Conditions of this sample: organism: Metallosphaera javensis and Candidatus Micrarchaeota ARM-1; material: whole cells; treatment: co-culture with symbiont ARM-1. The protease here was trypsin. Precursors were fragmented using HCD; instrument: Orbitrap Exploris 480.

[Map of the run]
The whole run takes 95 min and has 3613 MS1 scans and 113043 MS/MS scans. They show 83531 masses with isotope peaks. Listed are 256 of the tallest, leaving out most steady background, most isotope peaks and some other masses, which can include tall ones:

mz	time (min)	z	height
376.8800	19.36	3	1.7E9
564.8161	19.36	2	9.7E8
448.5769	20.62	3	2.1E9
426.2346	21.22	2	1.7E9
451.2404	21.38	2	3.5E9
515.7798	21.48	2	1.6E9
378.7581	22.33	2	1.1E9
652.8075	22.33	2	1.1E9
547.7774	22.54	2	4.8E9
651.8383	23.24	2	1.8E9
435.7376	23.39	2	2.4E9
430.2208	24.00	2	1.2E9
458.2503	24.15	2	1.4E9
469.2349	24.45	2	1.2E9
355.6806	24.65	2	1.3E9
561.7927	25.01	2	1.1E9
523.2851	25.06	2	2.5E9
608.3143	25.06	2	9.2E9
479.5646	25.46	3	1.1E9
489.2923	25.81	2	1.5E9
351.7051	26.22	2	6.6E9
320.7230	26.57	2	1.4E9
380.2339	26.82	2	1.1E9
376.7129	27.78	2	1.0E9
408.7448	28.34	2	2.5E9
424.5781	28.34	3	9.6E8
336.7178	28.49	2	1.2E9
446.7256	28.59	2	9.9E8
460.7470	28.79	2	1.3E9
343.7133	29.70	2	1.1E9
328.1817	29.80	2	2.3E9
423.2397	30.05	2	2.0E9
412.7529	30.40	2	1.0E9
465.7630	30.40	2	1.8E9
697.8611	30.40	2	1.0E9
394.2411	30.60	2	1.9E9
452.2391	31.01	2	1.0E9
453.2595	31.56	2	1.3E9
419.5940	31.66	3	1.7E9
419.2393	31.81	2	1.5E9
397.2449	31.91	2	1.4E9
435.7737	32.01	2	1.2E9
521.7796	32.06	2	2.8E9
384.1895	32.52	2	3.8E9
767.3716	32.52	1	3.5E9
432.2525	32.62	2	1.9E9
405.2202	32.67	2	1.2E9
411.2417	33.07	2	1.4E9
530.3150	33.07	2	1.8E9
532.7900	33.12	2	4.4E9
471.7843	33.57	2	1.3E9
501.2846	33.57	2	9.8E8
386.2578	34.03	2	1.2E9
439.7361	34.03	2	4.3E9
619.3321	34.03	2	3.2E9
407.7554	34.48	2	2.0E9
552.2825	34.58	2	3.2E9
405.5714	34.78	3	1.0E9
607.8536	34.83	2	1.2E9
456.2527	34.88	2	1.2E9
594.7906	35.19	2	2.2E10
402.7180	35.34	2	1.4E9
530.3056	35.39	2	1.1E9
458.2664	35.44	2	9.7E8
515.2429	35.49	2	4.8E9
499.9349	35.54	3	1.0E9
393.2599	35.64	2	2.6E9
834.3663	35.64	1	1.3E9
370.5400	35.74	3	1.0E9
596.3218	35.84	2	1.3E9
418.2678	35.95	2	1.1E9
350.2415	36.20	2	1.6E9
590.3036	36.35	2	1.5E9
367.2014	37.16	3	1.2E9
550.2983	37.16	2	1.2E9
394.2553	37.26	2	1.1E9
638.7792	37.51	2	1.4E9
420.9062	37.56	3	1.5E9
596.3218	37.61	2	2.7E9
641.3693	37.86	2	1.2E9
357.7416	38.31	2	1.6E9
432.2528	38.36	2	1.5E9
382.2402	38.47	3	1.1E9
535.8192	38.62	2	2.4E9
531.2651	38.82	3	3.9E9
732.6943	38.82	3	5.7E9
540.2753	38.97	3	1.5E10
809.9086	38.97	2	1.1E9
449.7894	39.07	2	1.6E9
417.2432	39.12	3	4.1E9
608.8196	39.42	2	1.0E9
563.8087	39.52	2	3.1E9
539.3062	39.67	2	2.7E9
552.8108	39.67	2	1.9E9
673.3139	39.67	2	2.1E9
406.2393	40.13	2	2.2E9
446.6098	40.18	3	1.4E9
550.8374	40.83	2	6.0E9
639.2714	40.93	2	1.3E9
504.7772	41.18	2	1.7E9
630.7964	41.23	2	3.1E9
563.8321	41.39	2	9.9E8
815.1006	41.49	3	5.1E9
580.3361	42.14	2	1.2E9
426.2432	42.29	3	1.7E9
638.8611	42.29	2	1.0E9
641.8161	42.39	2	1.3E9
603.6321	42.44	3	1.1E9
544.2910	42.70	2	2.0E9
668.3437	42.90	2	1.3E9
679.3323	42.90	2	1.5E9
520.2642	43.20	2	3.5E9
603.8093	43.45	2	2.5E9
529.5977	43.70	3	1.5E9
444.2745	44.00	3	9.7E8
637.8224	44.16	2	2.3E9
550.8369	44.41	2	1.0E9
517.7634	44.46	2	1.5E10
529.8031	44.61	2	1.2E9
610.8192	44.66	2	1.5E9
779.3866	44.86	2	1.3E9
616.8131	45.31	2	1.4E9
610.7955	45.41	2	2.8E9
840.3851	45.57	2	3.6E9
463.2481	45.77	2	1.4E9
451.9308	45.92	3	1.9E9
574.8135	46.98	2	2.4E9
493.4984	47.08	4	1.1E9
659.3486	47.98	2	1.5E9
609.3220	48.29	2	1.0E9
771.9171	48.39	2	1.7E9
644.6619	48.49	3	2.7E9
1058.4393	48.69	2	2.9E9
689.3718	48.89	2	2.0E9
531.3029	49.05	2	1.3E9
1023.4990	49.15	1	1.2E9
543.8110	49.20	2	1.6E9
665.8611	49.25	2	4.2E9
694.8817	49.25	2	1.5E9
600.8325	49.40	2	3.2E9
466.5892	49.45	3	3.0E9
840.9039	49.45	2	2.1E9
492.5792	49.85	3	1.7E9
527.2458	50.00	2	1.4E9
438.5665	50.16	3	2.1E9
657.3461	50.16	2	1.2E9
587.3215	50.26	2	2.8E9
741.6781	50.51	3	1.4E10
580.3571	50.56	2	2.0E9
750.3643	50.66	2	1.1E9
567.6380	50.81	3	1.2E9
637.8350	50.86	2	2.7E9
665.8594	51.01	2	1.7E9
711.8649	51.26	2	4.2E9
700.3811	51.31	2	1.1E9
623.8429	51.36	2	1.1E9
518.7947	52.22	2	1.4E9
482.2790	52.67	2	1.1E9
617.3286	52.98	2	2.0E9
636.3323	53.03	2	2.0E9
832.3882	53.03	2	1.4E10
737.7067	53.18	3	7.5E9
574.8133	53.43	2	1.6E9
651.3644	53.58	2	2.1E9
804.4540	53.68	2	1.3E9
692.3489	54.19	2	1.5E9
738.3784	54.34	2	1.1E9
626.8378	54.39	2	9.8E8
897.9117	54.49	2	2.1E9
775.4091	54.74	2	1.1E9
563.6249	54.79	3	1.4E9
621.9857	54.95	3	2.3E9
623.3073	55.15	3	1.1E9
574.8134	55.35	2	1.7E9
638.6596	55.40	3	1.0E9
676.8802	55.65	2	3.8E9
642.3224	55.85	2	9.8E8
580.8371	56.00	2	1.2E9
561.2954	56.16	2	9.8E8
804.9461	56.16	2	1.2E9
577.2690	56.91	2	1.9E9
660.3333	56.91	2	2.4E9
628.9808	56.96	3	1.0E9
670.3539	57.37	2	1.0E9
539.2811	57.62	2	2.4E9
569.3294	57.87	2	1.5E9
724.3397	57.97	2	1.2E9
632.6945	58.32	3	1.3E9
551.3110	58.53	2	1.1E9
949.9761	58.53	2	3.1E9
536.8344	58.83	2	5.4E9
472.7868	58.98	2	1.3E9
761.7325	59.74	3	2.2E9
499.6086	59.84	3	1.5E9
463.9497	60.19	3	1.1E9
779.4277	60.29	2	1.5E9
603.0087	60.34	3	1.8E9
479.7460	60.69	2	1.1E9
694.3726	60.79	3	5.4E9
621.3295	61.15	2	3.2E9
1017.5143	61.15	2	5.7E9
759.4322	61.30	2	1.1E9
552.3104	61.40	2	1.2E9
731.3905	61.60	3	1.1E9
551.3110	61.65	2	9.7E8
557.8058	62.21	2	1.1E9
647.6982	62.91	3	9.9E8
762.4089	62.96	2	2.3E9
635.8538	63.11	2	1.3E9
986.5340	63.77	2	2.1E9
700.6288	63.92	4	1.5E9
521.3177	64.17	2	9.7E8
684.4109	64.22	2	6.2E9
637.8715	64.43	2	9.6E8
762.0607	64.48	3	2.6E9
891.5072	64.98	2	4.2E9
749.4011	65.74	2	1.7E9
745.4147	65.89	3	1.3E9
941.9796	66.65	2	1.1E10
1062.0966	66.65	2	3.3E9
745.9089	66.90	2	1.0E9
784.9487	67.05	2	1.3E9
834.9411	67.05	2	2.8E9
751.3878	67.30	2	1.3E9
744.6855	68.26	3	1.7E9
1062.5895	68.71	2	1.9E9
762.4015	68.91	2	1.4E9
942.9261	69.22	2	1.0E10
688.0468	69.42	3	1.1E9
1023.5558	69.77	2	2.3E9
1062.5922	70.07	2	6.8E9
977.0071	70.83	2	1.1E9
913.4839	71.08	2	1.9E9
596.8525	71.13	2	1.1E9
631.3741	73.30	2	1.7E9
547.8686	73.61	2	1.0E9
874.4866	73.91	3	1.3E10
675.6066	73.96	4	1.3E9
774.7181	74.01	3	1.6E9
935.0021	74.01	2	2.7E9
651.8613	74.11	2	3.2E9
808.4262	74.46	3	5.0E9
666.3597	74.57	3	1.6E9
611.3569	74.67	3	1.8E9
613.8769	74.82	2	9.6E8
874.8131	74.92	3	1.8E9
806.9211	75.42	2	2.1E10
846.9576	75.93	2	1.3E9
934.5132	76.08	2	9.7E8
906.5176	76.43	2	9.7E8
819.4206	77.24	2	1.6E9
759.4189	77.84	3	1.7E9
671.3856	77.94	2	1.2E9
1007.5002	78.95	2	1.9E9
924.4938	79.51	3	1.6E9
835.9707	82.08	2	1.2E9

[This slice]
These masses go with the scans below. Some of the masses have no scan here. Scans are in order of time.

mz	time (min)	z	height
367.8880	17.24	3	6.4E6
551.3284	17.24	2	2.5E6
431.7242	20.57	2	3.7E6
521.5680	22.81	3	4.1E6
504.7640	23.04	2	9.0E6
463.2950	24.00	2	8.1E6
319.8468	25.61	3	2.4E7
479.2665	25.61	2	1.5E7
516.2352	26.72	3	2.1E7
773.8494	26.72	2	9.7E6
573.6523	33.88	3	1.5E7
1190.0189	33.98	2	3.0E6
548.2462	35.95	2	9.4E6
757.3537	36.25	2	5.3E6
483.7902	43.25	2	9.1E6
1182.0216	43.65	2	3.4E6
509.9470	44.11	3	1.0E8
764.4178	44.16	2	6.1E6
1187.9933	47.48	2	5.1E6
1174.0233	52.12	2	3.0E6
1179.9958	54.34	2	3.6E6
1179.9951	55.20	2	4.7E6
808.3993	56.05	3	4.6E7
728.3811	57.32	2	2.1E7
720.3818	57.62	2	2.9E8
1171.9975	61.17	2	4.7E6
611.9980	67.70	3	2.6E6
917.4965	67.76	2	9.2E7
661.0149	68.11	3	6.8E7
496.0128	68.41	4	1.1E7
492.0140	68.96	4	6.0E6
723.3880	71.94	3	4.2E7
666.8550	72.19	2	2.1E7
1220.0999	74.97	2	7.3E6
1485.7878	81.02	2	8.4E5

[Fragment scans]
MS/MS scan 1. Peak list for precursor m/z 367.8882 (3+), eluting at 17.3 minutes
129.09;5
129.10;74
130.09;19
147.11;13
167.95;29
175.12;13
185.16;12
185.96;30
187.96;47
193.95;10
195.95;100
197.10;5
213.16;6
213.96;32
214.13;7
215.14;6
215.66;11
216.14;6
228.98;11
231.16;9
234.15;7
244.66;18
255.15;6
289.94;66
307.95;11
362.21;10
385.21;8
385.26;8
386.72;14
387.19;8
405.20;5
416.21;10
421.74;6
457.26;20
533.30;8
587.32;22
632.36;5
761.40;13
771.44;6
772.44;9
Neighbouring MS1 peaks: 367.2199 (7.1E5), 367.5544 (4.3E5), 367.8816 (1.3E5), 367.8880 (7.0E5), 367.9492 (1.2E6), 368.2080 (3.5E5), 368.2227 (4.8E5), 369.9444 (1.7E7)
Peaks accounted for: y1+ +K = 147.11; y3+ +EE = 405.20; y4+ +K = 533.30; y5+ +V = 632.36; y6+ +E = 761.40; y1-H2O+ = 129.10; y1-NH3+ = 130.09; y3-H2O+ = 387.19; p-NH3+++ = 362.21
Likeliest peptide: KLVEVKEEK
Estimated confidence: 90%

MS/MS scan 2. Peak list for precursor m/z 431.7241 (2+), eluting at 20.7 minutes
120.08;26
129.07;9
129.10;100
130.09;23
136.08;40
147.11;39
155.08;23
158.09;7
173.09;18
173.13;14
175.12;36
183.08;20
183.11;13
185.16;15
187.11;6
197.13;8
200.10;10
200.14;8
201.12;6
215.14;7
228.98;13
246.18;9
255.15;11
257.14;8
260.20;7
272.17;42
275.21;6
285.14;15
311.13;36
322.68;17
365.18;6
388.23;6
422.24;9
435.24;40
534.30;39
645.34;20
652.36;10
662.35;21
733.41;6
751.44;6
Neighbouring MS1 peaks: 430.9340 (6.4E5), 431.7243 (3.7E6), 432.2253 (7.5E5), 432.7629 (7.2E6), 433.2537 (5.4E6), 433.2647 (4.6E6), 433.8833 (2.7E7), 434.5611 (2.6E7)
Peaks accounted for: y1+ +R = 175.12; y2+ +P = 272.17; y3+ +Y = 435.24; y4+ +V = 534.30; y1-NH3+ = 158.09; y2-NH3+ = 255.15; y5-NH3+ = 645.34; b2-H2O+ = 183.08; b3-H2O+ = 311.13; a2+ = 173.09; internal AQ = 200.10; immonium Y = 136.08
Likeliest peptide: EAQVYPR
Estimated confidence: 99%

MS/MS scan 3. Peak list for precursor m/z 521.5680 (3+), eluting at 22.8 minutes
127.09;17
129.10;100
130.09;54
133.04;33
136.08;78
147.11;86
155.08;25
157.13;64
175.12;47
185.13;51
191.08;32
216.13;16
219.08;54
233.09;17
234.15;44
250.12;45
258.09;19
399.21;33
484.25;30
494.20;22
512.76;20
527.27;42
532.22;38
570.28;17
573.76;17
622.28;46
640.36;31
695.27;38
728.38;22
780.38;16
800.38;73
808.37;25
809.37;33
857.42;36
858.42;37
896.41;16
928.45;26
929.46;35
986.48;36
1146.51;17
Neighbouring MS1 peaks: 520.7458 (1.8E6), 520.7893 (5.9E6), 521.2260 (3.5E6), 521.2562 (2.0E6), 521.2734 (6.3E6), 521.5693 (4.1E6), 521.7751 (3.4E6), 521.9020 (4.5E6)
Peaks accounted for: y1+ +R = 175.12; y3+ +SH = 399.21; y4+ +Q = 527.27; y6+ +C[+57.0215]L = 800.38; y8+ +SV = 986.48; y9+ +C[+57.0215] = 1146.51; y9++ = 573.76; y10++ +P = 622.28; b2+ +M[+15.9949]A = 219.08; b2-CH4SO+ = 155.08; a2+ = 191.08; immonium C(cam) = 133.04
Likeliest peptide: M[+15.9949]ATPC[+57.0215]SVC[+57.0215]LQSHR
Estimated confidence: 99%

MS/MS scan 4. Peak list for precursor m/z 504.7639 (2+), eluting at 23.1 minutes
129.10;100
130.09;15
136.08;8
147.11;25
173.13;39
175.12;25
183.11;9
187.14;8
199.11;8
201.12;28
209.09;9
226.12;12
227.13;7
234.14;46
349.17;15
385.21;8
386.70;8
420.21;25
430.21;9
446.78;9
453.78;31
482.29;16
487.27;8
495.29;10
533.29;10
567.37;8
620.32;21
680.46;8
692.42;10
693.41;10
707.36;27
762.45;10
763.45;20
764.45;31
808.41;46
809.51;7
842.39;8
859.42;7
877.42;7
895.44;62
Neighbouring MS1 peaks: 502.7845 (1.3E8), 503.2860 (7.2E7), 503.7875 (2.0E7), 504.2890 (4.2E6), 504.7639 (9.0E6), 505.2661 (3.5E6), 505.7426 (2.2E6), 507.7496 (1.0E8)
Peaks accounted for: y1+ +K = 147.11; y2+ +S = 234.14; y3+ +D = 349.17; y4+ +A = 420.21; y5+ +I = 533.29; y6+ +S = 620.32; y7+ +S = 707.36; y8+ +T = 808.41; y9+ +S = 895.44; b2+ +IS = 201.12; y1-H2O+ = 129.10; y1-NH3+ = 130.09; y9-H2O+ = 877.42; b2-H2O+ = 183.11; a2+ = 173.13
Likeliest peptide: ISTSSIADSK
Estimated confidence: 99%

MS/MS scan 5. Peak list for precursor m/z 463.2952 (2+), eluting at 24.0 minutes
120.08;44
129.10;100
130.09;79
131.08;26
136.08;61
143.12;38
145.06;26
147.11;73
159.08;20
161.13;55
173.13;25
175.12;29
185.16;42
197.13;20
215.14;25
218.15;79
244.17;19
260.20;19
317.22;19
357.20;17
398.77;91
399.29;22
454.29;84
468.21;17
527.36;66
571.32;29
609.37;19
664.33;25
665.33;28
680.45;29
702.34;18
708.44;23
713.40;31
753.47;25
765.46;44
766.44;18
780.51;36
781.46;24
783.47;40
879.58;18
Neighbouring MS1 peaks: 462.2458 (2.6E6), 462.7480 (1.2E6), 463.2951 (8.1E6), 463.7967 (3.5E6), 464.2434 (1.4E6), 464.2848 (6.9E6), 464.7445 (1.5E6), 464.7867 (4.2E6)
Peaks accounted for: y1+ +K = 147.11; y2+ +L = 260.20; y3+ +G = 317.22; y5+ +PL = 527.36; b5+ = 609.37; y1-H2O+ = 129.10; y1-NH3+ = 130.09; p-H2O++ = 454.29
Likeliest peptide: RLEPLGLK
Estimated confidence: 70%
Could also be: something else (30%)

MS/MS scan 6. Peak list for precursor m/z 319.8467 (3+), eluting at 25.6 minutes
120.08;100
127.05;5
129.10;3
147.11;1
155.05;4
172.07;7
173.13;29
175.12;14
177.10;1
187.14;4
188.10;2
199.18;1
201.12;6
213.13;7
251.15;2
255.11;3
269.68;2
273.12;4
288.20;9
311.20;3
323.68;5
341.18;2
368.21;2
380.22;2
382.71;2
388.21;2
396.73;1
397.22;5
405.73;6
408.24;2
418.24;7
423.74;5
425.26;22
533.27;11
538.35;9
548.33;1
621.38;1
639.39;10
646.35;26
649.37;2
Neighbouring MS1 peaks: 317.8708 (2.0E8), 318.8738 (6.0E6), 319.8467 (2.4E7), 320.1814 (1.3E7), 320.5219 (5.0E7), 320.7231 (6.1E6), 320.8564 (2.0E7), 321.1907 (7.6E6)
Peaks accounted for: y1+ +R = 175.12; y3+ +IH = 425.26; y3++ = 213.13; y4+ +L = 538.35; y4++ = 269.68; b2+ +NG = 172.07; b3+ +T = 273.12; b5+ +FL = 533.27; b6+ +I = 646.35; y3-NH3+ = 408.24; b2-NH3+ = 155.05; b3-H2O+ = 255.11; internal IH = 251.15; immonium F = 120.08
Likeliest peptide: NGTFLIHR
Estimated confidence: 99%

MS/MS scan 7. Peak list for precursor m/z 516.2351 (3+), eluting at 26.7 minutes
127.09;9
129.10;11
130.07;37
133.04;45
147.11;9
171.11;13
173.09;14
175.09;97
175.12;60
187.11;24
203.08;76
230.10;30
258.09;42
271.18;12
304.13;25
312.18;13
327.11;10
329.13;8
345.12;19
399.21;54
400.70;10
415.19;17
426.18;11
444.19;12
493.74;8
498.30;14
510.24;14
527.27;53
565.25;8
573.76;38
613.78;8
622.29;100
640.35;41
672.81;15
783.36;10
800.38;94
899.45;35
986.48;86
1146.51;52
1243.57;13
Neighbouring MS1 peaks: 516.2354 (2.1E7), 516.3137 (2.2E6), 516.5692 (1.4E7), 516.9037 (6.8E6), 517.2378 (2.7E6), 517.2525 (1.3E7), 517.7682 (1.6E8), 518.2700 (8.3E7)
Relative to scan 3, this peptide measures about 16.00 Da lighter. The peaks in common include scan 3's y1+, y3+, y4+, y6+, y8+, y9+, y9++ and y10++. Shifted by that mass: that scan's b2+ to 203.08.
Peaks accounted for: y1+ +R = 175.12; y2+ +H = 312.18; y3+ +S = 399.21; y4+ +Q = 527.27; y5+ +L = 640.35; y6+ +C[+57.0215] = 800.38; y6++ = 400.70; y7+ +V = 899.45; y8+ +S = 986.48; y8++ = 493.74; y9+ +C[+57.0215] = 1146.51; y9++ = 573.76; y10+ +P = 1243.57; y10++ = 622.29; y10+++ = 415.19; y11++ +T = 672.81; b2+ +MA = 203.08; b3+ +T = 304.13; y4-NH3+ = 510.24; y6-NH3+ = 783.36; y9-NH3++ = 565.25; y10-NH3++ = 613.78; a2+ = 175.09; internal AT = 173.09; internal SV = 187.11; internal PC[+57.0215]-CO = 230.10; internal PC[+57.0215] = 258.09; internal PC[+57.0215]S-H2O = 327.11; internal PC[+57.0215]S = 345.12; internal PC[+57.0215]SV = 444.19; immonium C(cam) = 133.04
Likeliest peptide: MATPC[+57.0215]SVC[+57.0215]LQSHR
Estimated confidence: 99%

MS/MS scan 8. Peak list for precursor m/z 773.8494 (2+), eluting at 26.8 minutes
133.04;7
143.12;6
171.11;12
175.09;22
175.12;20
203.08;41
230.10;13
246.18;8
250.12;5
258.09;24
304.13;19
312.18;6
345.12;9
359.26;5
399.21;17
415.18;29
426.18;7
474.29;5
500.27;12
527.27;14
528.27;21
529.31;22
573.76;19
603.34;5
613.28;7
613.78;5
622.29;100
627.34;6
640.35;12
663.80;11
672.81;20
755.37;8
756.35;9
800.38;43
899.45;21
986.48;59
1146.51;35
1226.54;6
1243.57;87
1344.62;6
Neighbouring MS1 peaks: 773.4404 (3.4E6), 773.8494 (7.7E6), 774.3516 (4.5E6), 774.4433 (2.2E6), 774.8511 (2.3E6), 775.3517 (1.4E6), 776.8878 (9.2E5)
The same neutral mass as scan 7, at another charge and at about the same time. Shared peaks include that scan's y6+, y7+, y8+, y9+, y9++, y10+, y10++ and y11++.
Peaks accounted for: y1+ +R = 175.12; y2+ +H = 312.18; y3+ +S = 399.21; y4+ +Q = 527.27; y5+ +L = 640.35; y6+ +C[+57.0215] = 800.38; y7+ +V = 899.45; y8+ +S = 986.48; y9+ +C[+57.0215] = 1146.51; y9++ = 573.76; y10+ +P = 1243.57; y10++ = 622.29; y11+ +T = 1344.62; y11++ = 672.81; b2+ +MA = 203.08; b3+ +T = 304.13; y10-NH3+ = 1226.54; y10-H2O++ = 613.28; y10-NH3++ = 613.78; y11-H2O++ = 663.80; a2+ = 175.09; internal PC[+57.0215]-CO = 230.10; internal PC[+57.0215] = 258.09; internal PC[+57.0215]S = 345.12; immonium C(cam) = 133.04
Likeliest peptide: MATPC[+57.0215]SVC[+57.0215]LQSHR
Estimated confidence: 99%

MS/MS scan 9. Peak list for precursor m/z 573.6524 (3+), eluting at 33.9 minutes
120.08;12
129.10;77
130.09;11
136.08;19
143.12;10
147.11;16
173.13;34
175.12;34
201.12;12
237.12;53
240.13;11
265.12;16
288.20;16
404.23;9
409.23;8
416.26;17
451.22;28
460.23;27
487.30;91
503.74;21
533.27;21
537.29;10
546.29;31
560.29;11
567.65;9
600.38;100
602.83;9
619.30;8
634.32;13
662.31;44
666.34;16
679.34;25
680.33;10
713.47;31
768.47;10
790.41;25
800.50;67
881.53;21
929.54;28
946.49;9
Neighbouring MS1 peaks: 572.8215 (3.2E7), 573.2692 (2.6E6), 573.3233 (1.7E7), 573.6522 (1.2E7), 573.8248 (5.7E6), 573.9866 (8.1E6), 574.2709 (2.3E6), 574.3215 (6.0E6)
Peaks accounted for: y1+ +R = 175.12; y2+ +I = 288.20; y3+ +Q = 416.26; y4+ +A = 487.30; y5+ +L = 600.38; y6+ +L = 713.47; y7+ +S = 800.50; y8+ +E = 929.54; b3+ +K[+14.0157]FN = 404.23; b4+ +E = 533.27; b5+ +E = 662.31; b6+ +K = 790.41; b7++ +E = 460.23; b8++ +S = 503.74; b9++ +L = 560.29; b7-H2O++ = 451.22; a5+ = 634.32; p-H2O+++ = 567.65; internal SL-CO = 173.13; internal SL = 201.12; immonium F = 120.08
Likeliest peptide: K[+14.0157]FNEEKESLLAQIR
Estimated confidence: 50%
Could also be: KFNE[+14.0157]EKESLLAQIR (20%); something else (30%)

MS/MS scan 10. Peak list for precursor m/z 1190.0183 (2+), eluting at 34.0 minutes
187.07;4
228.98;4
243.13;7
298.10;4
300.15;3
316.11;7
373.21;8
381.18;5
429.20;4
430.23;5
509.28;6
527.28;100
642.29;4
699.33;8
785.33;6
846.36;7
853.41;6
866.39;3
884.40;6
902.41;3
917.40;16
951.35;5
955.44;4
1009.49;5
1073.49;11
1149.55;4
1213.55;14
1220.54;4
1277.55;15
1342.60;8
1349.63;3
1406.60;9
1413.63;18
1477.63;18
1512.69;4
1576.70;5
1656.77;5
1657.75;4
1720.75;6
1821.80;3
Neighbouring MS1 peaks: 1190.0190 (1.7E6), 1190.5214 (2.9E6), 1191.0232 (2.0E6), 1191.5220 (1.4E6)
Peaks accounted for: y3+ +PEK = 373.21; y4+ +G = 430.23; y5+ +P = 527.28; y7+ +GD = 699.33; y8+ +M[+15.9949] = 846.36; y9+ +A = 917.40; y11+ +GV = 1073.49; y12+ +M[+15.9949] = 1220.54; y13+ +G = 1277.55; y14+ +E = 1406.60; y15+ +A = 1477.63; y16+ +V = 1576.70; y18+ +GS = 1720.75; y19+ +T = 1821.80; b2+ +LE = 243.13; b3+ +G = 300.15; b4+ +E = 429.20; b9+ = 902.41; y5-H2O+ = 509.28; y9-CH4SO+ = 853.41; y11-CH4SO+ = 1009.49; y13-CH4SO+ = 1213.55; y14-CH4SO+ = 1342.60; y15-CH4SO+ = 1413.63; b8-H2O+ = 785.33; b9-H2O+ = 884.40; b10-H2O+ = 955.44; internal EG = 187.07; internal EGE-H2O = 298.10; internal EGE = 316.11
Likeliest peptide: LEGEETGSVAEGM[+15.9949]GVAM[+15.9949]GDPGPEK
Estimated confidence: 99%

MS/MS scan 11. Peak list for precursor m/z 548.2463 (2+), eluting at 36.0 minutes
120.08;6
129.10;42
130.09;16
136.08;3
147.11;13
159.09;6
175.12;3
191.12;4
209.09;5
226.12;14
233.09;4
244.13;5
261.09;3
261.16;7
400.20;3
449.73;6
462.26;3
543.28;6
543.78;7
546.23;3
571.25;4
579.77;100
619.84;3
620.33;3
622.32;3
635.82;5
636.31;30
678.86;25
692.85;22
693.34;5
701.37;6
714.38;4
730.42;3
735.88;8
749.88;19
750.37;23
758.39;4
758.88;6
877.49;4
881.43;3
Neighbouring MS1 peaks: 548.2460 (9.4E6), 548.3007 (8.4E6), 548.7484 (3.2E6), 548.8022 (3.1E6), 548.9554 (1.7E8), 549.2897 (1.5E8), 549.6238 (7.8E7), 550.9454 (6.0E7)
Peaks accounted for: y1+ +R = 175.12; y5+ = 693.34; immonium F = 120.08; immonium W = 159.09
Likeliest peptide: ESWQNEFR
Estimated confidence: 90%

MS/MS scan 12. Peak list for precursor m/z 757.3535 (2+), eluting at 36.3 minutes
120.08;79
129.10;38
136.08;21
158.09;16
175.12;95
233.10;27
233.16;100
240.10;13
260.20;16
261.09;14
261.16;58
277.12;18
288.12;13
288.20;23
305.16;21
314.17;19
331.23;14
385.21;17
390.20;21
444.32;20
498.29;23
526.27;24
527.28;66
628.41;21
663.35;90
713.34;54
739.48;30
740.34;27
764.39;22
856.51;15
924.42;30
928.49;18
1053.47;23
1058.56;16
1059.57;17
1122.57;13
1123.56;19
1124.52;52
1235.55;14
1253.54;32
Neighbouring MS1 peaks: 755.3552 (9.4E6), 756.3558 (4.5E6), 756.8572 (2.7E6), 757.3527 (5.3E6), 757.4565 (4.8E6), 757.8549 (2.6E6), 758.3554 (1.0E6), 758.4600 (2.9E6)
Peaks accounted for: y5+ = 663.35; y6+ +T = 764.39; y7+ +C[+57.0215] = 924.42; y8+ +E = 1053.47; y10+ +EA = 1253.54; b2+ +LF = 261.16; b3+ +E = 390.20; y1-H2O+ = 129.10; a2+ = 233.16; internal FE = 277.12; immonium F = 120.08; immonium Y = 136.08
Likeliest peptide: LFEAEC[+57.0215]TPYQQK
Estimated confidence: 99%

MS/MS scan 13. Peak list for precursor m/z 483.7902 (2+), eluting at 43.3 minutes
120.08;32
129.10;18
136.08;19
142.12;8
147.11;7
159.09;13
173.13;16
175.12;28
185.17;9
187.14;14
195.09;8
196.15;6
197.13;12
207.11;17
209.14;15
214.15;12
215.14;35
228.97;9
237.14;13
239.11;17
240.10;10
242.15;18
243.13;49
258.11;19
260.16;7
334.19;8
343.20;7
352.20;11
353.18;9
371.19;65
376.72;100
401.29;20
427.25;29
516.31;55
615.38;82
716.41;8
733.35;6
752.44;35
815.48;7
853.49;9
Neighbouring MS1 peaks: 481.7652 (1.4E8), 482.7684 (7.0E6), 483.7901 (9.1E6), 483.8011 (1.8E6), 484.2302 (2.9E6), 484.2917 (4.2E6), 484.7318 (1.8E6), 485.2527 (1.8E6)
Peaks accounted for: y1+ +R = 175.12; y3+ +II = 401.29; y4+ +D = 516.31; y5+ +V = 615.38; y6+ +H = 752.44; y6++ = 376.72; y7+ +T = 853.49; y7++ = 427.25; b2+ +LT = 215.14; b3+ +H = 352.20; b2-H2O+ = 197.13; b3-H2O+ = 334.19; a2+ = 187.14; internal HV-CO = 209.14; internal HV = 237.14; internal TH = 239.11
Likeliest peptide: LTHVDIIR
Estimated confidence: 99%

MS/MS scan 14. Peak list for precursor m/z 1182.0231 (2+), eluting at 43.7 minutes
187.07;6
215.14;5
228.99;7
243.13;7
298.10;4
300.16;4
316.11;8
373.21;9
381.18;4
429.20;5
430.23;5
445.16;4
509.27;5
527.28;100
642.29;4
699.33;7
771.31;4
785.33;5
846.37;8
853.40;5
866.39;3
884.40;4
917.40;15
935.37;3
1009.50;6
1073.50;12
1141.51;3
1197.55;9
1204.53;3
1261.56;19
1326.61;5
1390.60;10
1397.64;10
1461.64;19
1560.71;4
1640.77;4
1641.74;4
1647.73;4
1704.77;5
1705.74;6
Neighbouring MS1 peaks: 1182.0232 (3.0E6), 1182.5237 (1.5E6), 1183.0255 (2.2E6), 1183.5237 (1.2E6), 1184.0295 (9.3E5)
Compared with scan 10, the neutral mass is about 15.99 Da lighter. The peaks in common include that scan's b4+, y3+, y4+, y5+, y7+, y8+, y9+ and y11+. Moved by the same mass: that scan's y12+ to 1204.53, y13+ to 1261.56, y14+ to 1390.60, y15+ to 1461.64, y16+ to 1560.71.
Peaks accounted for: y3+ +PEK = 373.21; y4+ +G = 430.23; y5+ +P = 527.28; y7+ +GD = 699.33; y8+ +M[+15.9949] = 846.37; y9+ +A = 917.40; y11+ +GV = 1073.50; y12+ +M = 1204.53; y13+ +G = 1261.56; y14+ +E = 1390.60; y15+ +A = 1461.64; y16+ +V = 1560.71; y17+ +S = 1647.73; y18+ +G = 1704.77; b2+ +LE = 243.13; b3+ +G = 300.16; b4+ +E = 429.20; y5-H2O+ = 509.27; y9-CH4SO+ = 853.40; y11-CH4SO+ = 1009.50; y13-CH4SO+ = 1197.55; y14-CH4SO+ = 1326.61; y15-CH4SO+ = 1397.64; y18-CH4SO+ = 1640.77; b8-H2O+ = 785.33; b9-H2O+ = 884.40; b12-H2O+ = 1141.51; a2+ = 215.14; internal EG = 187.07; internal EGE-H2O = 298.10; internal EGE = 316.11; internal EGEE = 445.16
Likeliest peptide: LEGEETGSVAEGMGVAM[+15.9949]GDPGPEK
Estimated confidence: 99%

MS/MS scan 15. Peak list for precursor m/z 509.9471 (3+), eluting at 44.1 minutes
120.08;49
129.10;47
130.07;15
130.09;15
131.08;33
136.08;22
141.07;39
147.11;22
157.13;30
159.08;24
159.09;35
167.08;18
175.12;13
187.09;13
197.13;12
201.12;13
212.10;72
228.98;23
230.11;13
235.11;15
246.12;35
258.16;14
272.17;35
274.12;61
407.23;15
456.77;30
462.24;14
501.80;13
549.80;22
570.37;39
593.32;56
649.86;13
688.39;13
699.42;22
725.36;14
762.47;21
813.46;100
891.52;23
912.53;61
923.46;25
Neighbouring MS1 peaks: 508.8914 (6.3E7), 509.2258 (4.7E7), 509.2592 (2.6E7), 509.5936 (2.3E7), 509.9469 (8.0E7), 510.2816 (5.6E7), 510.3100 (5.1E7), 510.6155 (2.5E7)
Peaks accounted for: y1+ +R = 175.12; y2+ +P = 272.17; y5+ +GLK = 570.37; y6+ +E = 699.42; y7+ +N = 813.46; y7++ = 407.23; y8+ +V = 912.53; y8++ = 456.77; y9++ +W = 549.80; y10++ +S = 593.32; b2+ +GT = 159.08; b3+ +A = 230.11; b2-H2O+ = 141.07; b3-H2O+ = 212.10; a2+ = 131.08; internal LS = 201.12; internal SW-CO = 246.12; internal SW = 274.12; immonium W = 159.09
Likeliest peptide: GTALSWVNEGLKPR
Estimated confidence: 99%

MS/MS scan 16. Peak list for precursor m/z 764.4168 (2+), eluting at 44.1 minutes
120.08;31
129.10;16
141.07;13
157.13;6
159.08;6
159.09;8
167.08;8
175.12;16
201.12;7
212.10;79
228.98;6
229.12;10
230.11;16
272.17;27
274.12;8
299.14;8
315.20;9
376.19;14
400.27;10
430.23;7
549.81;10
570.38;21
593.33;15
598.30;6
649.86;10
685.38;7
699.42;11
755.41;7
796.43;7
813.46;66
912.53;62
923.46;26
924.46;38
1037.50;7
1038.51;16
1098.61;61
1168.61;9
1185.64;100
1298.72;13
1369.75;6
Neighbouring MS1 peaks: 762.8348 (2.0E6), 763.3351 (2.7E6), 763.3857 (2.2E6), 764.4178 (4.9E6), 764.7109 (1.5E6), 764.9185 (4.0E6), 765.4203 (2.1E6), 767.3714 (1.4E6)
Same neutral mass as scan 15, at another charge and at about the same time. The peaks in common include that scan's y1+, y2+, y5+, y6+, y7+, y8+, y9++ and y10++.
Peaks accounted for: y1+ +R = 175.12; y2+ +P = 272.17; y3+ +K = 400.27; y5+ +GL = 570.38; y6+ +E = 699.42; y7+ +N = 813.46; y8+ +V = 912.53; y9+ +W = 1098.61; y9++ = 549.81; y10+ +S = 1185.64; y10++ = 593.33; y11+ +L = 1298.72; y11++ = 649.86; y12+ +A = 1369.75; y12++ = 685.38; b2+ +GT = 159.08; b3+ +A = 230.11; b5+ +LS = 430.23; y7-NH3+ = 796.43; y10-NH3+ = 1168.61; b2-H2O+ = 141.07; b3-H2O+ = 212.10; b6-H2O+ = 598.30; p-H2O++ = 755.41; internal LS = 201.12; internal SW = 274.12; immonium W = 159.09
Likeliest peptide: GTALSWVNEGLKPR
Estimated confidence: 99%

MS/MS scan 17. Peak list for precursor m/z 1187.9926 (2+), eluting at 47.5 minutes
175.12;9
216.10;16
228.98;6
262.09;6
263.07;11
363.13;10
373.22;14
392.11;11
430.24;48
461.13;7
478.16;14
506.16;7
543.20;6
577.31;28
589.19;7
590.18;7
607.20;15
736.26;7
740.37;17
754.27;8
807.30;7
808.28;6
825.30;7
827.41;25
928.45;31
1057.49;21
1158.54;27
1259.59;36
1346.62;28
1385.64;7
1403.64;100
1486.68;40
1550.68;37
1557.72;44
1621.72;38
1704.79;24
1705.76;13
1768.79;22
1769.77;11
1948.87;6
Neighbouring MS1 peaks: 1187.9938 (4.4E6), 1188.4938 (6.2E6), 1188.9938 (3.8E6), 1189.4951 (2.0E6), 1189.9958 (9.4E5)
Peaks accounted for: y1+ +R = 175.12; y3+ +PT = 373.22; y4+ +G = 430.24; y5+ +F = 577.31; y6+ +Y = 740.37; y7+ +S = 827.41; y8+ +T = 928.45; y9+ +E = 1057.49; y10+ +T = 1158.54; y11+ +T = 1259.59; y12+ +S = 1346.62; y13+ +G = 1403.64; y14+ +M[+15.9949] = 1550.68; y15+ +A = 1621.72; y16+ +F = 1768.79; b2+ +TN = 216.10; b3+ +M[+15.9949] = 363.13; b4+ +D = 478.16; b5+ +E = 607.20; b6+ +F = 754.27; b7+ +A = 825.30; y13-H2O+ = 1385.64; y14-CH4SO+ = 1486.68; y15-CH4SO+ = 1557.72; y16-CH4SO+ = 1704.79; y18-CH4SO+ = 1948.87; b4-NH3+ = 461.13; b5-CH4SO+ = 543.20; b5-H2O+ = 589.19; b5-NH3+ = 590.18; b6-H2O+ = 736.26; b7-H2O+ = 807.30; b7-NH3+ = 808.28; internal NM[+15.9949] = 262.09; internal M[+15.9949]D = 263.07; internal M[+15.9949]DE = 392.11; internal NM[+15.9949]DE = 506.16
Likeliest peptide: TNM[+15.9949]DEFAM[+15.9949]GSTTETSYFGPTR
Estimated confidence: 99%

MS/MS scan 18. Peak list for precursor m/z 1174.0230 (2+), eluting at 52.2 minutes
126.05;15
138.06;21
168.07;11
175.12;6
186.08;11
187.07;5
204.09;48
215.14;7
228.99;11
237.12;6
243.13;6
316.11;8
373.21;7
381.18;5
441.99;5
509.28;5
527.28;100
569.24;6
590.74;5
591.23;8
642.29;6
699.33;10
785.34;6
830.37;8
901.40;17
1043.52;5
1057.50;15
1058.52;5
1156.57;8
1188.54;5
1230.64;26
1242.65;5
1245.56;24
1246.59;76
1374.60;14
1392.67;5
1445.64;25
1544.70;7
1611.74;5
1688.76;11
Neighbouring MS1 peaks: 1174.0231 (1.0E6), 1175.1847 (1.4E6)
Compared with scan 14, the neutral mass is about 16.00 Da lighter. The peaks in common include scan 14's b2+, y3+, y5+ and y7+. Shifted by that mass: that scan's y8+ to 830.37, y9+ to 901.40, y11+ to 1057.50, y12+ to 1188.54, y13+ to 1245.56.
Peaks accounted for: y3+ +PEK = 373.21; y5+ +PG = 527.28; y7+ +GD = 699.33; y8+ +M = 830.37; y9+ +A = 901.40; y11+ +GV = 1057.50; y12+ +M = 1188.54; y13+ +G = 1245.56; y14+ +E = 1374.60; y15+ +A = 1445.64; y16+ +V = 1544.70; y18+ +GS = 1688.76; b2+ +LE = 243.13; y5-H2O+ = 509.28; b8-H2O+ = 785.34; a2+ = 215.14; internal EG = 187.07; internal EGE = 316.11; internal PGPE = 381.18
Likeliest peptide: LEGEETGSVAEGMGVAMGDPGPEK
Estimated confidence: 99%

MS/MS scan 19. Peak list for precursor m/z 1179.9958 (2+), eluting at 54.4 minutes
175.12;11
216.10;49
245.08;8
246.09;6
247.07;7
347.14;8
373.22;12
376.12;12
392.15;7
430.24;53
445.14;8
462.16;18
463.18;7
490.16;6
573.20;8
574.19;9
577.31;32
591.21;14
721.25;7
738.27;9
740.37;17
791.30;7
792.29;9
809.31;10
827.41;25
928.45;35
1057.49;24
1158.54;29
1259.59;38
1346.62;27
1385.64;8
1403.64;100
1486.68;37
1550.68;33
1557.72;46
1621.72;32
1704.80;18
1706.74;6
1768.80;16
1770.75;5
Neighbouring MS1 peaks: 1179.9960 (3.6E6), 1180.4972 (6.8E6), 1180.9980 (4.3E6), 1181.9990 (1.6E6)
Compared with scan 17, this peptide measures about 15.99 Da lighter. Recurring here: scan 17's y9+, y10+, y11+, y12+, y13+, y14+, y15+ and y16+. Shifted by that mass: that scan's b3+ to 347.14, b4+ to 462.16, b5+ to 591.21, b6+ to 738.27, b7+ to 809.31.
Peaks accounted for: y1+ +R = 175.12; y3+ +PT = 373.22; y4+ +G = 430.24; y5+ +F = 577.31; y6+ +Y = 740.37; y7+ +S = 827.41; y8+ +T = 928.45; y9+ +E = 1057.49; y10+ +T = 1158.54; y11+ +T = 1259.59; y12+ +S = 1346.62; y13+ +G = 1403.64; y14+ +M[+15.9949] = 1550.68; y15+ +A = 1621.72; y16+ +F = 1768.80; b2+ +TN = 216.10; b3+ +M = 347.14; b4+ +D = 462.16; b5+ +E = 591.21; b6+ +F = 738.27; b7+ +A = 809.31; y13-H2O+ = 1385.64; y14-CH4SO+ = 1486.68; y15-CH4SO+ = 1557.72; y16-CH4SO+ = 1704.80; b4-NH3+ = 445.14; b5-H2O+ = 573.20; b5-NH3+ = 574.19; b6-NH3+ = 721.25; b7-H2O+ = 791.30; b7-NH3+ = 792.29; internal DE = 245.08; internal NM = 246.09; internal MD = 247.07; internal MDE = 376.12; internal DEF = 392.15; internal NMDE = 490.16
Likeliest peptide: TNMDEFAM[+15.9949]GSTTETSYFGPTR
Estimated confidence: 99%

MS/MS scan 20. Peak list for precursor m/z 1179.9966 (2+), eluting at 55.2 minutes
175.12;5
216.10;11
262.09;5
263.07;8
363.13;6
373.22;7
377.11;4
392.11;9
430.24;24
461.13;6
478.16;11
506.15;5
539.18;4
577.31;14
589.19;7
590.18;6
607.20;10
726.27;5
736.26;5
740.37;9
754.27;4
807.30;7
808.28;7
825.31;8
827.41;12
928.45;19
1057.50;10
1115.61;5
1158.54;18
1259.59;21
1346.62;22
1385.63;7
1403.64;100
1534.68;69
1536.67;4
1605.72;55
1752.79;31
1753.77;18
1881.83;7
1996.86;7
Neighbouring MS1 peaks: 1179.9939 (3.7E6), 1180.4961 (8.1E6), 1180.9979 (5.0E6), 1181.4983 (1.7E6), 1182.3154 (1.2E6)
Same precursor as scan 19. A modification may sit on another residue here, which would move the fragments between the two sites. Recurring here: that scan's y6+, y7+, y8+, y9+, y10+, y11+, y12+ and y13+.
Peaks accounted for: y1+ +R = 175.12; y3+ +PT = 373.22; y4+ +G = 430.24; y5+ +F = 577.31; y6+ +Y = 740.37; y7+ +S = 827.41; y8+ +T = 928.45; y9+ +E = 1057.50; y10+ +T = 1158.54; y11+ +T = 1259.59; y12+ +S = 1346.62; y13+ +G = 1403.64; y14+ +M = 1534.68; y15+ +A = 1605.72; y16+ +F = 1752.79; y17+ +E = 1881.83; y18+ +D = 1996.86; b2+ +TN = 216.10; b3+ +M[+15.9949] = 363.13; b4+ +D = 478.16; b5+ +E = 607.20; b6+ +F = 754.27; b7+ +A = 825.31; y13-H2O+ = 1385.63; b4-NH3+ = 461.13; b5-H2O+ = 589.19; b5-NH3+ = 590.18; b6-H2O+ = 736.26; b7-H2O+ = 807.30; b7-NH3+ = 808.28; a6+ = 726.27; internal NM[+15.9949] = 262.09; internal M[+15.9949]D = 263.07; internal NM[+15.9949]D = 377.11; internal NM[+15.9949]DE = 506.15; internal M[+15.9949]DEF = 539.18
Likeliest peptide: TNM[+15.9949]DEFAMGSTTETSYFGPTR
Estimated confidence: 99%

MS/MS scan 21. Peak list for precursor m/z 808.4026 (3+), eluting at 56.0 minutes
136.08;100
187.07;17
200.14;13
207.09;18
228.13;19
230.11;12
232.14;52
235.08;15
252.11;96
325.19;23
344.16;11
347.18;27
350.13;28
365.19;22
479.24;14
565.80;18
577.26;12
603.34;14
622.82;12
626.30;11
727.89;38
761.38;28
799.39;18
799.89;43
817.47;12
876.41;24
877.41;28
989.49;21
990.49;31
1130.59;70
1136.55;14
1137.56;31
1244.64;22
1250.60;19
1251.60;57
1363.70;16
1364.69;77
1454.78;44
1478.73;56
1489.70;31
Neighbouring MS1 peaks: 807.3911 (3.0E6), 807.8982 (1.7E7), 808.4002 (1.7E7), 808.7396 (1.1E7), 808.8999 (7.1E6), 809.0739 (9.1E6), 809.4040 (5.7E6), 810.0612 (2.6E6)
Peaks accounted for: y6+ = 817.47; y9+ +PSE = 1130.59; y9++ = 565.80; y10+ +N = 1244.64; y10++ = 622.82; y12+ +PL = 1454.78; y12++ = 727.89; b2+ +EG = 187.07; b3+ +Y = 350.13; internal PLN = 325.19; immonium Y = 136.08
Likeliest peptide: EGYINTQYPLNPSET[+27.9949]LWNKK
Estimated confidence: 15%
Could also be: EGYINTQYPLNPSETLWNK[+27.9949]K (10%); something else (75%)

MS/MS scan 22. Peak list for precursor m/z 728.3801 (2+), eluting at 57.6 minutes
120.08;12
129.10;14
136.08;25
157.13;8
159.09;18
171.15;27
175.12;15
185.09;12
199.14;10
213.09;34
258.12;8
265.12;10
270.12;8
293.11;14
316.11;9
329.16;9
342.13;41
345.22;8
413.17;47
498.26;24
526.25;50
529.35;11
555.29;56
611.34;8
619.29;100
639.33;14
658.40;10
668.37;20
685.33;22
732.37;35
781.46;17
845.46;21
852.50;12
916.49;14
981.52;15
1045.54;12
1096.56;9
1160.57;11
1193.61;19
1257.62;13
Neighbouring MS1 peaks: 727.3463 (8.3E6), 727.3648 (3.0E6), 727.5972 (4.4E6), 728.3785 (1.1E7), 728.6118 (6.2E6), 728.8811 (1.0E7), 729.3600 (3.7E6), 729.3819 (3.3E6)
Peaks accounted for: y1+ +R = 175.12; y5+ = 619.29; y6+ +I = 732.37; y7+ +L = 845.46; y8+ +A = 916.49; y9+ +E = 1045.54; y10+ +D = 1160.57; y11+ +P = 1257.62; b2+ +VV = 199.14; y5-CH4SO+ = 555.29; y6-CH4SO+ = 668.37; y7-CH4SO+ = 781.46; y8-CH4SO+ = 852.50; y10-CH4SO+ = 1096.56; y11-CH4SO+ = 1193.61; a2+ = 171.15; internal DEA = 316.11; internal PDE = 342.13; internal PDEA = 413.17; internal PDEAL = 526.25; internal PDEALI = 639.33
Likeliest peptide: VVPDEALIPEAM[+15.9949]R
Estimated confidence: 99%

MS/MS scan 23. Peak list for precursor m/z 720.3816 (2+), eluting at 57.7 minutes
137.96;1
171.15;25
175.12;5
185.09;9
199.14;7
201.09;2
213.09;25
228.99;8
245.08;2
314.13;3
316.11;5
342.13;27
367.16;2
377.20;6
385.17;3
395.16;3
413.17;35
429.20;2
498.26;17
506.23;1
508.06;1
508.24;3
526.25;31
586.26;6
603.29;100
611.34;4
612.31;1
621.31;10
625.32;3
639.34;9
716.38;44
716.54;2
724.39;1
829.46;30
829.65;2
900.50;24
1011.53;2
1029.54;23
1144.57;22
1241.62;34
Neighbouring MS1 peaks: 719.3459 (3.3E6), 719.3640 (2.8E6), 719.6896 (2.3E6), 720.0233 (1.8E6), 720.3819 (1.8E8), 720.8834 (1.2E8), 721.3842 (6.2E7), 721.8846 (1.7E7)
Relative to scan 22, the neutral mass is about 16.00 Da lighter. Recurring here: that scan's b2+ and y1+. Shifted by that mass: scan 22's y5+ to 603.29, y6+ to 716.38, y7+ to 829.46, y8+ to 900.50, y9+ to 1029.54.
Peaks accounted for: y1+ +R = 175.12; y3+ +AM = 377.20; y4+ +E = 506.23; y5+ +P = 603.29; y6+ +I = 716.38; y7+ +L = 829.46; y8+ +A = 900.50; y9+ +E = 1029.54; y10+ +D = 1144.57; y11+ +P = 1241.62; y11++ = 621.31; b2+ +VV = 199.14; b7+ = 724.39; y5-NH3+ = 586.26; y9-H2O+ = 1011.53; y11-H2O++ = 612.31; a2+ = 171.15; internal PD-CO = 185.09; internal EA = 201.09; internal PD = 213.09; internal DE = 245.08; internal DEA = 316.11; internal PDE = 342.13; internal PDEA = 413.17; internal DEAL = 429.20; internal PDEAL = 526.25; internal PDEALI = 639.34
Likeliest peptide: VVPDEALIPEAMR
Estimated confidence: 99%

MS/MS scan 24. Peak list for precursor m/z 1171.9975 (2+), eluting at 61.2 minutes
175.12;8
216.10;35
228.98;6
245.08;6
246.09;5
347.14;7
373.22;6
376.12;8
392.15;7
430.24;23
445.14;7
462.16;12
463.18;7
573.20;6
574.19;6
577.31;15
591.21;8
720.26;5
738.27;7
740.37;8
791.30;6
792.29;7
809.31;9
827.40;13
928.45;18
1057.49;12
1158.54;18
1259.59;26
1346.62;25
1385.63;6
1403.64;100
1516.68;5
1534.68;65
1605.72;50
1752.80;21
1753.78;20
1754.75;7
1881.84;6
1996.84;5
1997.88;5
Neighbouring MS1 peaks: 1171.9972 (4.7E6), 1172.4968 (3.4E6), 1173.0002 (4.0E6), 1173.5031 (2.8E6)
Compared with scan 19, this peptide measures about 16.00 Da lighter. The peaks in common include that scan's y6+, y7+, y8+, y9+, y10+, y11+, y12+ and y13+. Shifted by that mass: that scan's y14+ to 1534.68, y15+ to 1605.72, y16+ to 1752.80.
Peaks accounted for: y1+ +R = 175.12; y3+ +PT = 373.22; y4+ +G = 430.24; y5+ +F = 577.31; y6+ +Y = 740.37; y7+ +S = 827.40; y8+ +T = 928.45; y9+ +E = 1057.49; y10+ +T = 1158.54; y11+ +T = 1259.59; y12+ +S = 1346.62; y13+ +G = 1403.64; y14+ +M = 1534.68; y15+ +A = 1605.72; y16+ +F = 1752.80; y17+ +E = 1881.84; y18+ +D = 1996.84; b2+ +TN = 216.10; b3+ +M = 347.14; b4+ +D = 462.16; b5+ +E = 591.21; b6+ +F = 738.27; b7+ +A = 809.31; y13-H2O+ = 1385.63; y14-H2O+ = 1516.68; b4-NH3+ = 445.14; b5-H2O+ = 573.20; b5-NH3+ = 574.19; b6-H2O+ = 720.26; b7-H2O+ = 791.30; b7-NH3+ = 792.29; internal DE = 245.08; internal NM = 246.09; internal MDE = 376.12; internal DEF = 392.15; internal DEFA = 463.18
Likeliest peptide: TNMDEFAMGSTTETSYFGPTR
Estimated confidence: 99%

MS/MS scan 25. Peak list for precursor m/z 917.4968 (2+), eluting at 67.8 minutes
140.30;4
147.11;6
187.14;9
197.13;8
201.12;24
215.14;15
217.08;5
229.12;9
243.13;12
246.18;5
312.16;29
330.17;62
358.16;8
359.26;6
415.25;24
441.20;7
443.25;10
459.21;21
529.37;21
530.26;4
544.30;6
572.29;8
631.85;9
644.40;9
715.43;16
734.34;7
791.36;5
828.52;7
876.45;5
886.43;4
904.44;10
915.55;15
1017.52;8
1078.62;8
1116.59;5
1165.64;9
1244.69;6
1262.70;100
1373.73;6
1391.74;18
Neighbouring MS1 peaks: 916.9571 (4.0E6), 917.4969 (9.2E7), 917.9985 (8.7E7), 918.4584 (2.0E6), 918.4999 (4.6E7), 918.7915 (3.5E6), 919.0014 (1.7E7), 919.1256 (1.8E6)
Peaks accounted for: y1+ +K = 147.11; y2+ +V = 246.18; y3+ +L = 359.26; y5+ +GI = 529.37; y6+ +D = 644.40; y7+ +A = 715.43; y8+ +I = 828.52; y9+ +S = 915.55; y10+ +Y = 1078.62; y11+ +S = 1165.64; y12+ +P = 1262.70; y12++ = 631.85; y13+ +E = 1391.74; b2+ +LT = 215.14; b3+ +D = 330.17; b4+ +I = 443.25; b5+ +E = 572.29; y12-H2O+ = 1244.69; y13-H2O+ = 1373.73; b2-H2O+ = 197.13; b3-H2O+ = 312.16; a2+ = 187.14; a4+ = 415.25; a5+ = 544.30; internal SI = 201.12; internal TD = 217.08; internal DI = 229.12; internal IE = 243.13; internal DIE = 358.16; internal TDIE = 459.21
Likeliest peptide: LTDIEPSYSIADGILVK
Estimated confidence: 99%

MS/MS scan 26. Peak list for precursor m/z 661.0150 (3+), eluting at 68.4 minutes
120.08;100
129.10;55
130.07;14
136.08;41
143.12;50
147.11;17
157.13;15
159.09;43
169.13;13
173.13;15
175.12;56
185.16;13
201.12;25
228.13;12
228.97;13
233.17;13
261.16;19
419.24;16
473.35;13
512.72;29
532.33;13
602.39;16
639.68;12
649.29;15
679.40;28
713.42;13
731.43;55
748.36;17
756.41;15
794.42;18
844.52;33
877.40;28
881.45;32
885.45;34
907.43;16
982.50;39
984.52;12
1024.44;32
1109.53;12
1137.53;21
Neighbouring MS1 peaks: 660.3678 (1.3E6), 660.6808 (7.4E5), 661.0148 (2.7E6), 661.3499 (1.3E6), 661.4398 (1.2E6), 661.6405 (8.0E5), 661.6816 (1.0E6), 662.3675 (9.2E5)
Peaks accounted for: y1+ +K = 147.11; y4+ +LAK[+14.0157] = 473.35; y5+ +E = 602.39; y6+ +E = 731.43; y7+ +I = 844.52; b5+ = 649.29; b6+ +V = 748.36; b8+ +EM[+15.9949] = 1024.44; b8++ = 512.72; b9+ +L = 1137.53; y1-H2O+ = 129.10; y6-H2O+ = 713.42; a9+ = 1109.53; p-CH4SO+++ = 639.68; immonium F = 120.08
Likeliest peptide: FSREEVEM[+15.9949]LIEELAK[+14.0157]K
Estimated confidence: 85%
Could also be: something else (15%)

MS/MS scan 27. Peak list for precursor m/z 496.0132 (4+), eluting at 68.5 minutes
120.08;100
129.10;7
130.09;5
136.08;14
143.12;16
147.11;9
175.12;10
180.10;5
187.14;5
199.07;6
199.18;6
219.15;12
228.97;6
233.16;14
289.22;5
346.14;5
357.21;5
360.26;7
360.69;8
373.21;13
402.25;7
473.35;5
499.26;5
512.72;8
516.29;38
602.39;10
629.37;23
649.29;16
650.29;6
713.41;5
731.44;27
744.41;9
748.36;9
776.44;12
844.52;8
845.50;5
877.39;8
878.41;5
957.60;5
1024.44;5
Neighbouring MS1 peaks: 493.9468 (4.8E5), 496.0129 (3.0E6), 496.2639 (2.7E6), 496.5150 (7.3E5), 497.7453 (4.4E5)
Same neutral mass as scan 26, at another charge and at about the same time. The peaks in common include scan 26's b6+, b8+, b8++, y1+, y4+, y5+, y6+ and y7+.
Peaks accounted for: y1+ +K = 147.11; y2+ +K[+14.0157] = 289.22; y3+ +A = 360.26; y4+ +L = 473.35; y5+ +E = 602.39; y6+ +E = 731.44; y7+ +I = 844.52; y8+ +L = 957.60; b5+ = 649.29; b6+ +V = 748.36; b7+ +E = 877.39; b8+ +M[+15.9949] = 1024.44; b8++ = 512.72; y1-H2O+ = 129.10; y1-NH3+ = 130.09; y6-H2O+ = 713.41; y6-H2O++ = 357.21; immonium F = 120.08
Likeliest peptide: FSREEVEM[+15.9949]LIEELAK[+14.0157]K
Estimated confidence: 90%

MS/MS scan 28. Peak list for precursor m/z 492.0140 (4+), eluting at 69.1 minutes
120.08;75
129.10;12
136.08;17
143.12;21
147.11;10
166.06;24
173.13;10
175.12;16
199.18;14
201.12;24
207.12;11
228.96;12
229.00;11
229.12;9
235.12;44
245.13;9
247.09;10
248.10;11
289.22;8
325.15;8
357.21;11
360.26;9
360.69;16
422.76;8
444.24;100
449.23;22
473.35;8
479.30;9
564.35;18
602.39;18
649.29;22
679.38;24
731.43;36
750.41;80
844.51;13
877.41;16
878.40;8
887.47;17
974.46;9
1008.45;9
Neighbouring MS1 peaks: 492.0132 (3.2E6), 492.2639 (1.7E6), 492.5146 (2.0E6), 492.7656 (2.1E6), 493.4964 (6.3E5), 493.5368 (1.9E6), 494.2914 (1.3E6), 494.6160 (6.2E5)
Against scan 26, the neutral mass is about 16.00 Da lighter. The peaks in common include scan 26's b5+, y1+, y4+, y5+, y6+ and y7+. Moved by the same mass: that scan's b8+ to 1008.45.
Peaks accounted for: y1+ +K = 147.11; y2+ +K[+14.0157] = 289.22; y3+ +A = 360.26; y4+ +L = 473.35; y5+ +E = 602.39; y6+ +E = 731.43; y7+ +I = 844.51; y7++ = 422.76; y8++ +L = 479.30; b5+ = 649.29; b5++ = 325.15; b7+ +VE = 877.41; b8+ +M = 1008.45; y1-H2O+ = 129.10; y6-H2O++ = 357.21; immonium F = 120.08
Likeliest peptide: FSREEVEMLIEELAK[+14.0157]K
Estimated confidence: 90%

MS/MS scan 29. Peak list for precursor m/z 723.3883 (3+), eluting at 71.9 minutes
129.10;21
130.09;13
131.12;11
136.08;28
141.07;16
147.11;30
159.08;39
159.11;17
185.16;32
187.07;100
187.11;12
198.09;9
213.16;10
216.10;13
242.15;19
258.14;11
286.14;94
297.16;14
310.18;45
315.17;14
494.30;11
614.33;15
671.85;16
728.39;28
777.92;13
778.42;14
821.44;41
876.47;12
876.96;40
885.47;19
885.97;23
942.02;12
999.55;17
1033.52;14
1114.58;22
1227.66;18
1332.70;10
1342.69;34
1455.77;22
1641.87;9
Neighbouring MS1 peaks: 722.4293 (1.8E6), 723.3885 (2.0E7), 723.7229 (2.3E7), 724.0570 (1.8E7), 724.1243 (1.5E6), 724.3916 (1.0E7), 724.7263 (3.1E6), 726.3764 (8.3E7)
Peaks accounted for: y1+ +K = 147.11; y2+ +Y = 310.18; y4+ +AI = 494.30; y8+ = 999.55; y9+ +D = 1114.58; y10+ +L = 1227.66; y10++ = 614.33; y11+ +D = 1342.69; y11++ = 671.85; y12+ +I = 1455.77; y12++ = 728.39; y13++ +V = 777.92; y14+ +S = 1641.87; y14++ = 821.44; y15++ +Q = 885.47; y16++ +I = 942.02; b2+ +GE = 187.07; b3+ +V = 286.14; y1-H2O+ = 129.10; y1-NH3+ = 130.09; y15-H2O++ = 876.47; y15-NH3++ = 876.96; a2+ = 159.08; a3+ = 258.14; internal SV-CO = 159.11; internal VI-CO = 185.16; internal SV = 187.11; internal QS-H2O = 198.09; internal VI = 213.16; internal QS = 216.10; internal IQ = 242.15; internal QSV-H2O = 297.16; internal QSV = 315.17; immonium Y = 136.08; y13++ 13C = 778.42; y15++ 13C = 885.97
Likeliest peptide: GEVIQSVIDLDTFK[+14.0157]DAIYK
Estimated confidence: 50%
Could also be: GEVIQSVIDLDTFKD[+14.0157]AIYK (35%); something else (15%)

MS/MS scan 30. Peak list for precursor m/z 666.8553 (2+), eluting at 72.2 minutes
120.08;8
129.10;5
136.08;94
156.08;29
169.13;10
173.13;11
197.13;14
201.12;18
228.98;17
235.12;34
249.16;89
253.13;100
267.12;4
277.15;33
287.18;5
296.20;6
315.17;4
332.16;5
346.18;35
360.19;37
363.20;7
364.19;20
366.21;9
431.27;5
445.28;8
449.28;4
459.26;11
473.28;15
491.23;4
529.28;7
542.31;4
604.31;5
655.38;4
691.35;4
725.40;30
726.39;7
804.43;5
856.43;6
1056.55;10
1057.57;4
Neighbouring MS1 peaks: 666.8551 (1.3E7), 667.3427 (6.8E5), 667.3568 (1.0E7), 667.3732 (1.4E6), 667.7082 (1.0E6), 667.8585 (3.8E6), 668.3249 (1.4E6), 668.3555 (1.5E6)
Peaks accounted for: y1+ +H = 156.08; y2+ +P = 253.13; y3+ +L = 366.21; y4+ +Y = 529.28; y6+ +PV = 725.40; y6++ = 363.20; y7+ +M = 856.43; y9+ +SL = 1056.55; b2+ +YI = 277.15; b3+ +S = 364.19; b7+ = 804.43; y2-H2O+ = 235.12; b3-H2O+ = 346.18; b4-H2O+ = 459.26; a2+ = 249.16; internal PV-CO = 169.13; internal IS-CO = 173.13; internal PV = 197.13; internal IS = 201.12; internal SLM = 332.16; internal PVY = 360.19; internal PVYL = 473.28; internal MPVY = 491.23; immonium Y = 136.08
Likeliest peptide: YISLMPVYLPH
Estimated confidence: 99%

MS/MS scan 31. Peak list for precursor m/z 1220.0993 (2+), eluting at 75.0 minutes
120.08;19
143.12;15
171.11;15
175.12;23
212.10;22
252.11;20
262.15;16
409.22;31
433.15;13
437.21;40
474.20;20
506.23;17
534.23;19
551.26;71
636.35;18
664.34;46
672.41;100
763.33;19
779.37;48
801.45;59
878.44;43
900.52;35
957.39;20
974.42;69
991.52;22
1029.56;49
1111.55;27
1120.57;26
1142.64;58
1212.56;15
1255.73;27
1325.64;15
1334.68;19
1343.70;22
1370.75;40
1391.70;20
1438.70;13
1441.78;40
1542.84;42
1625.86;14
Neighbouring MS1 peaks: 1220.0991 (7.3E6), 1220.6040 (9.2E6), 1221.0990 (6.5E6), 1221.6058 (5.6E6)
Peaks accounted for: none
Likeliest peptide: no confident match

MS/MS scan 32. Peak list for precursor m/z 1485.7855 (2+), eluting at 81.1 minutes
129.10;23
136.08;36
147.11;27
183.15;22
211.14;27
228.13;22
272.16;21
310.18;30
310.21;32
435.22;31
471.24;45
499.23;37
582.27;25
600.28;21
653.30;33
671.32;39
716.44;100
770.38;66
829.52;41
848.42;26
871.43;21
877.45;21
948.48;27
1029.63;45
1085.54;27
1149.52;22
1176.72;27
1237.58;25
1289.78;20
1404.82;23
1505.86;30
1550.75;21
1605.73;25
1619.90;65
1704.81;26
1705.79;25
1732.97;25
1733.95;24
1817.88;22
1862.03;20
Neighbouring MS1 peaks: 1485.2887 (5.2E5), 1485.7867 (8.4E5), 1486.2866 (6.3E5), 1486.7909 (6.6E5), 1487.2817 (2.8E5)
Peaks accounted for: y1+ +K = 147.11; y7+ = 716.44; y8+ +I = 829.52; y10+ +SL = 1029.63; y11+ +F = 1176.72; y12+ +L = 1289.78; y13+ +D = 1404.82; y14+ +T = 1505.86; y15+ +N = 1619.90; y16+ +I = 1732.97; y17+ +E = 1862.03; b3+ +IAS = 272.16; b4+ +Y = 435.22; b8+ = 848.42; b11+ +LM[+15.9949]E = 1237.58; y1-H2O+ = 129.10; internal LN = 228.13; immonium Y = 136.08
Likeliest peptide: IASYLNADLM[+15.9949]EINTDLFSLIGNATLLK selected as M+1
Estimated confidence: 99%

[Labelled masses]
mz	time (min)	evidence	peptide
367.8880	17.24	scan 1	KLVEVKEEK
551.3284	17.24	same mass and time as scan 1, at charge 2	KLVEVKEEK
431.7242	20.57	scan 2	EAQVYPR
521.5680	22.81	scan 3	M[+15.9949]ATPC[+57.0215]SVC[+57.0215]LQSHR
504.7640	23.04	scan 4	ISTSSIADSK
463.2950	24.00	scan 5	RLEPLGLK (uncertain)
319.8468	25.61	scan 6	NGTFLIHR
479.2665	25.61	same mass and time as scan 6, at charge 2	NGTFLIHR
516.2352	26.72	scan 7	MATPC[+57.0215]SVC[+57.0215]LQSHR
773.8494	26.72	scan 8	MATPC[+57.0215]SVC[+57.0215]LQSHR
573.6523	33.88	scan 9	K[+14.0157]FNEEKESLLAQIR (only a guess)
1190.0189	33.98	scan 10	LEGEETGSVAEGM[+15.9949]GVAM[+15.9949]GDPGPEK
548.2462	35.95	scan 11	ESWQNEFR
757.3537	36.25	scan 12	LFEAEC[+57.0215]TPYQQK
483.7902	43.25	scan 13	LTHVDIIR
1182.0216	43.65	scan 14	LEGEETGSVAEGMGVAM[+15.9949]GDPGPEK
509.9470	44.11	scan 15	GTALSWVNEGLKPR
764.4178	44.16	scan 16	GTALSWVNEGLKPR
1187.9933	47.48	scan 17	TNM[+15.9949]DEFAM[+15.9949]GSTTETSYFGPTR
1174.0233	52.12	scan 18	LEGEETGSVAEGMGVAMGDPGPEK
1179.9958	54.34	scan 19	TNMDEFAM[+15.9949]GSTTETSYFGPTR
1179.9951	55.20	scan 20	TNM[+15.9949]DEFAMGSTTETSYFGPTR
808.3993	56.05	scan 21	EGYINTQYPLNPSET[+27.9949]LWNKK (only a guess)
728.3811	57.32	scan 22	VVPDEALIPEAM[+15.9949]R
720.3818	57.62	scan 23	VVPDEALIPEAMR
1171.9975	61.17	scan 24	TNMDEFAMGSTTETSYFGPTR
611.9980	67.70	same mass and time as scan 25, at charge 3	LTDIEPSYSIADGILVK
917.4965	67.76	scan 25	LTDIEPSYSIADGILVK
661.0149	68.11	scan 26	FSREEVEM[+15.9949]LIEELAK[+14.0157]K
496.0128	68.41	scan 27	FSREEVEM[+15.9949]LIEELAK[+14.0157]K
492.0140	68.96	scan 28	FSREEVEMLIEELAK[+14.0157]K
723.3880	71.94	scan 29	GEVIQSVIDLDTFK[+14.0157]DAIYK (site uncertain)
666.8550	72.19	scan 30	YISLMPVYLPH
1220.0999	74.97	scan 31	unknown
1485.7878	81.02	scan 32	IASYLNADLM[+15.9949]EINTDLFSLIGNATLLK selected as M+1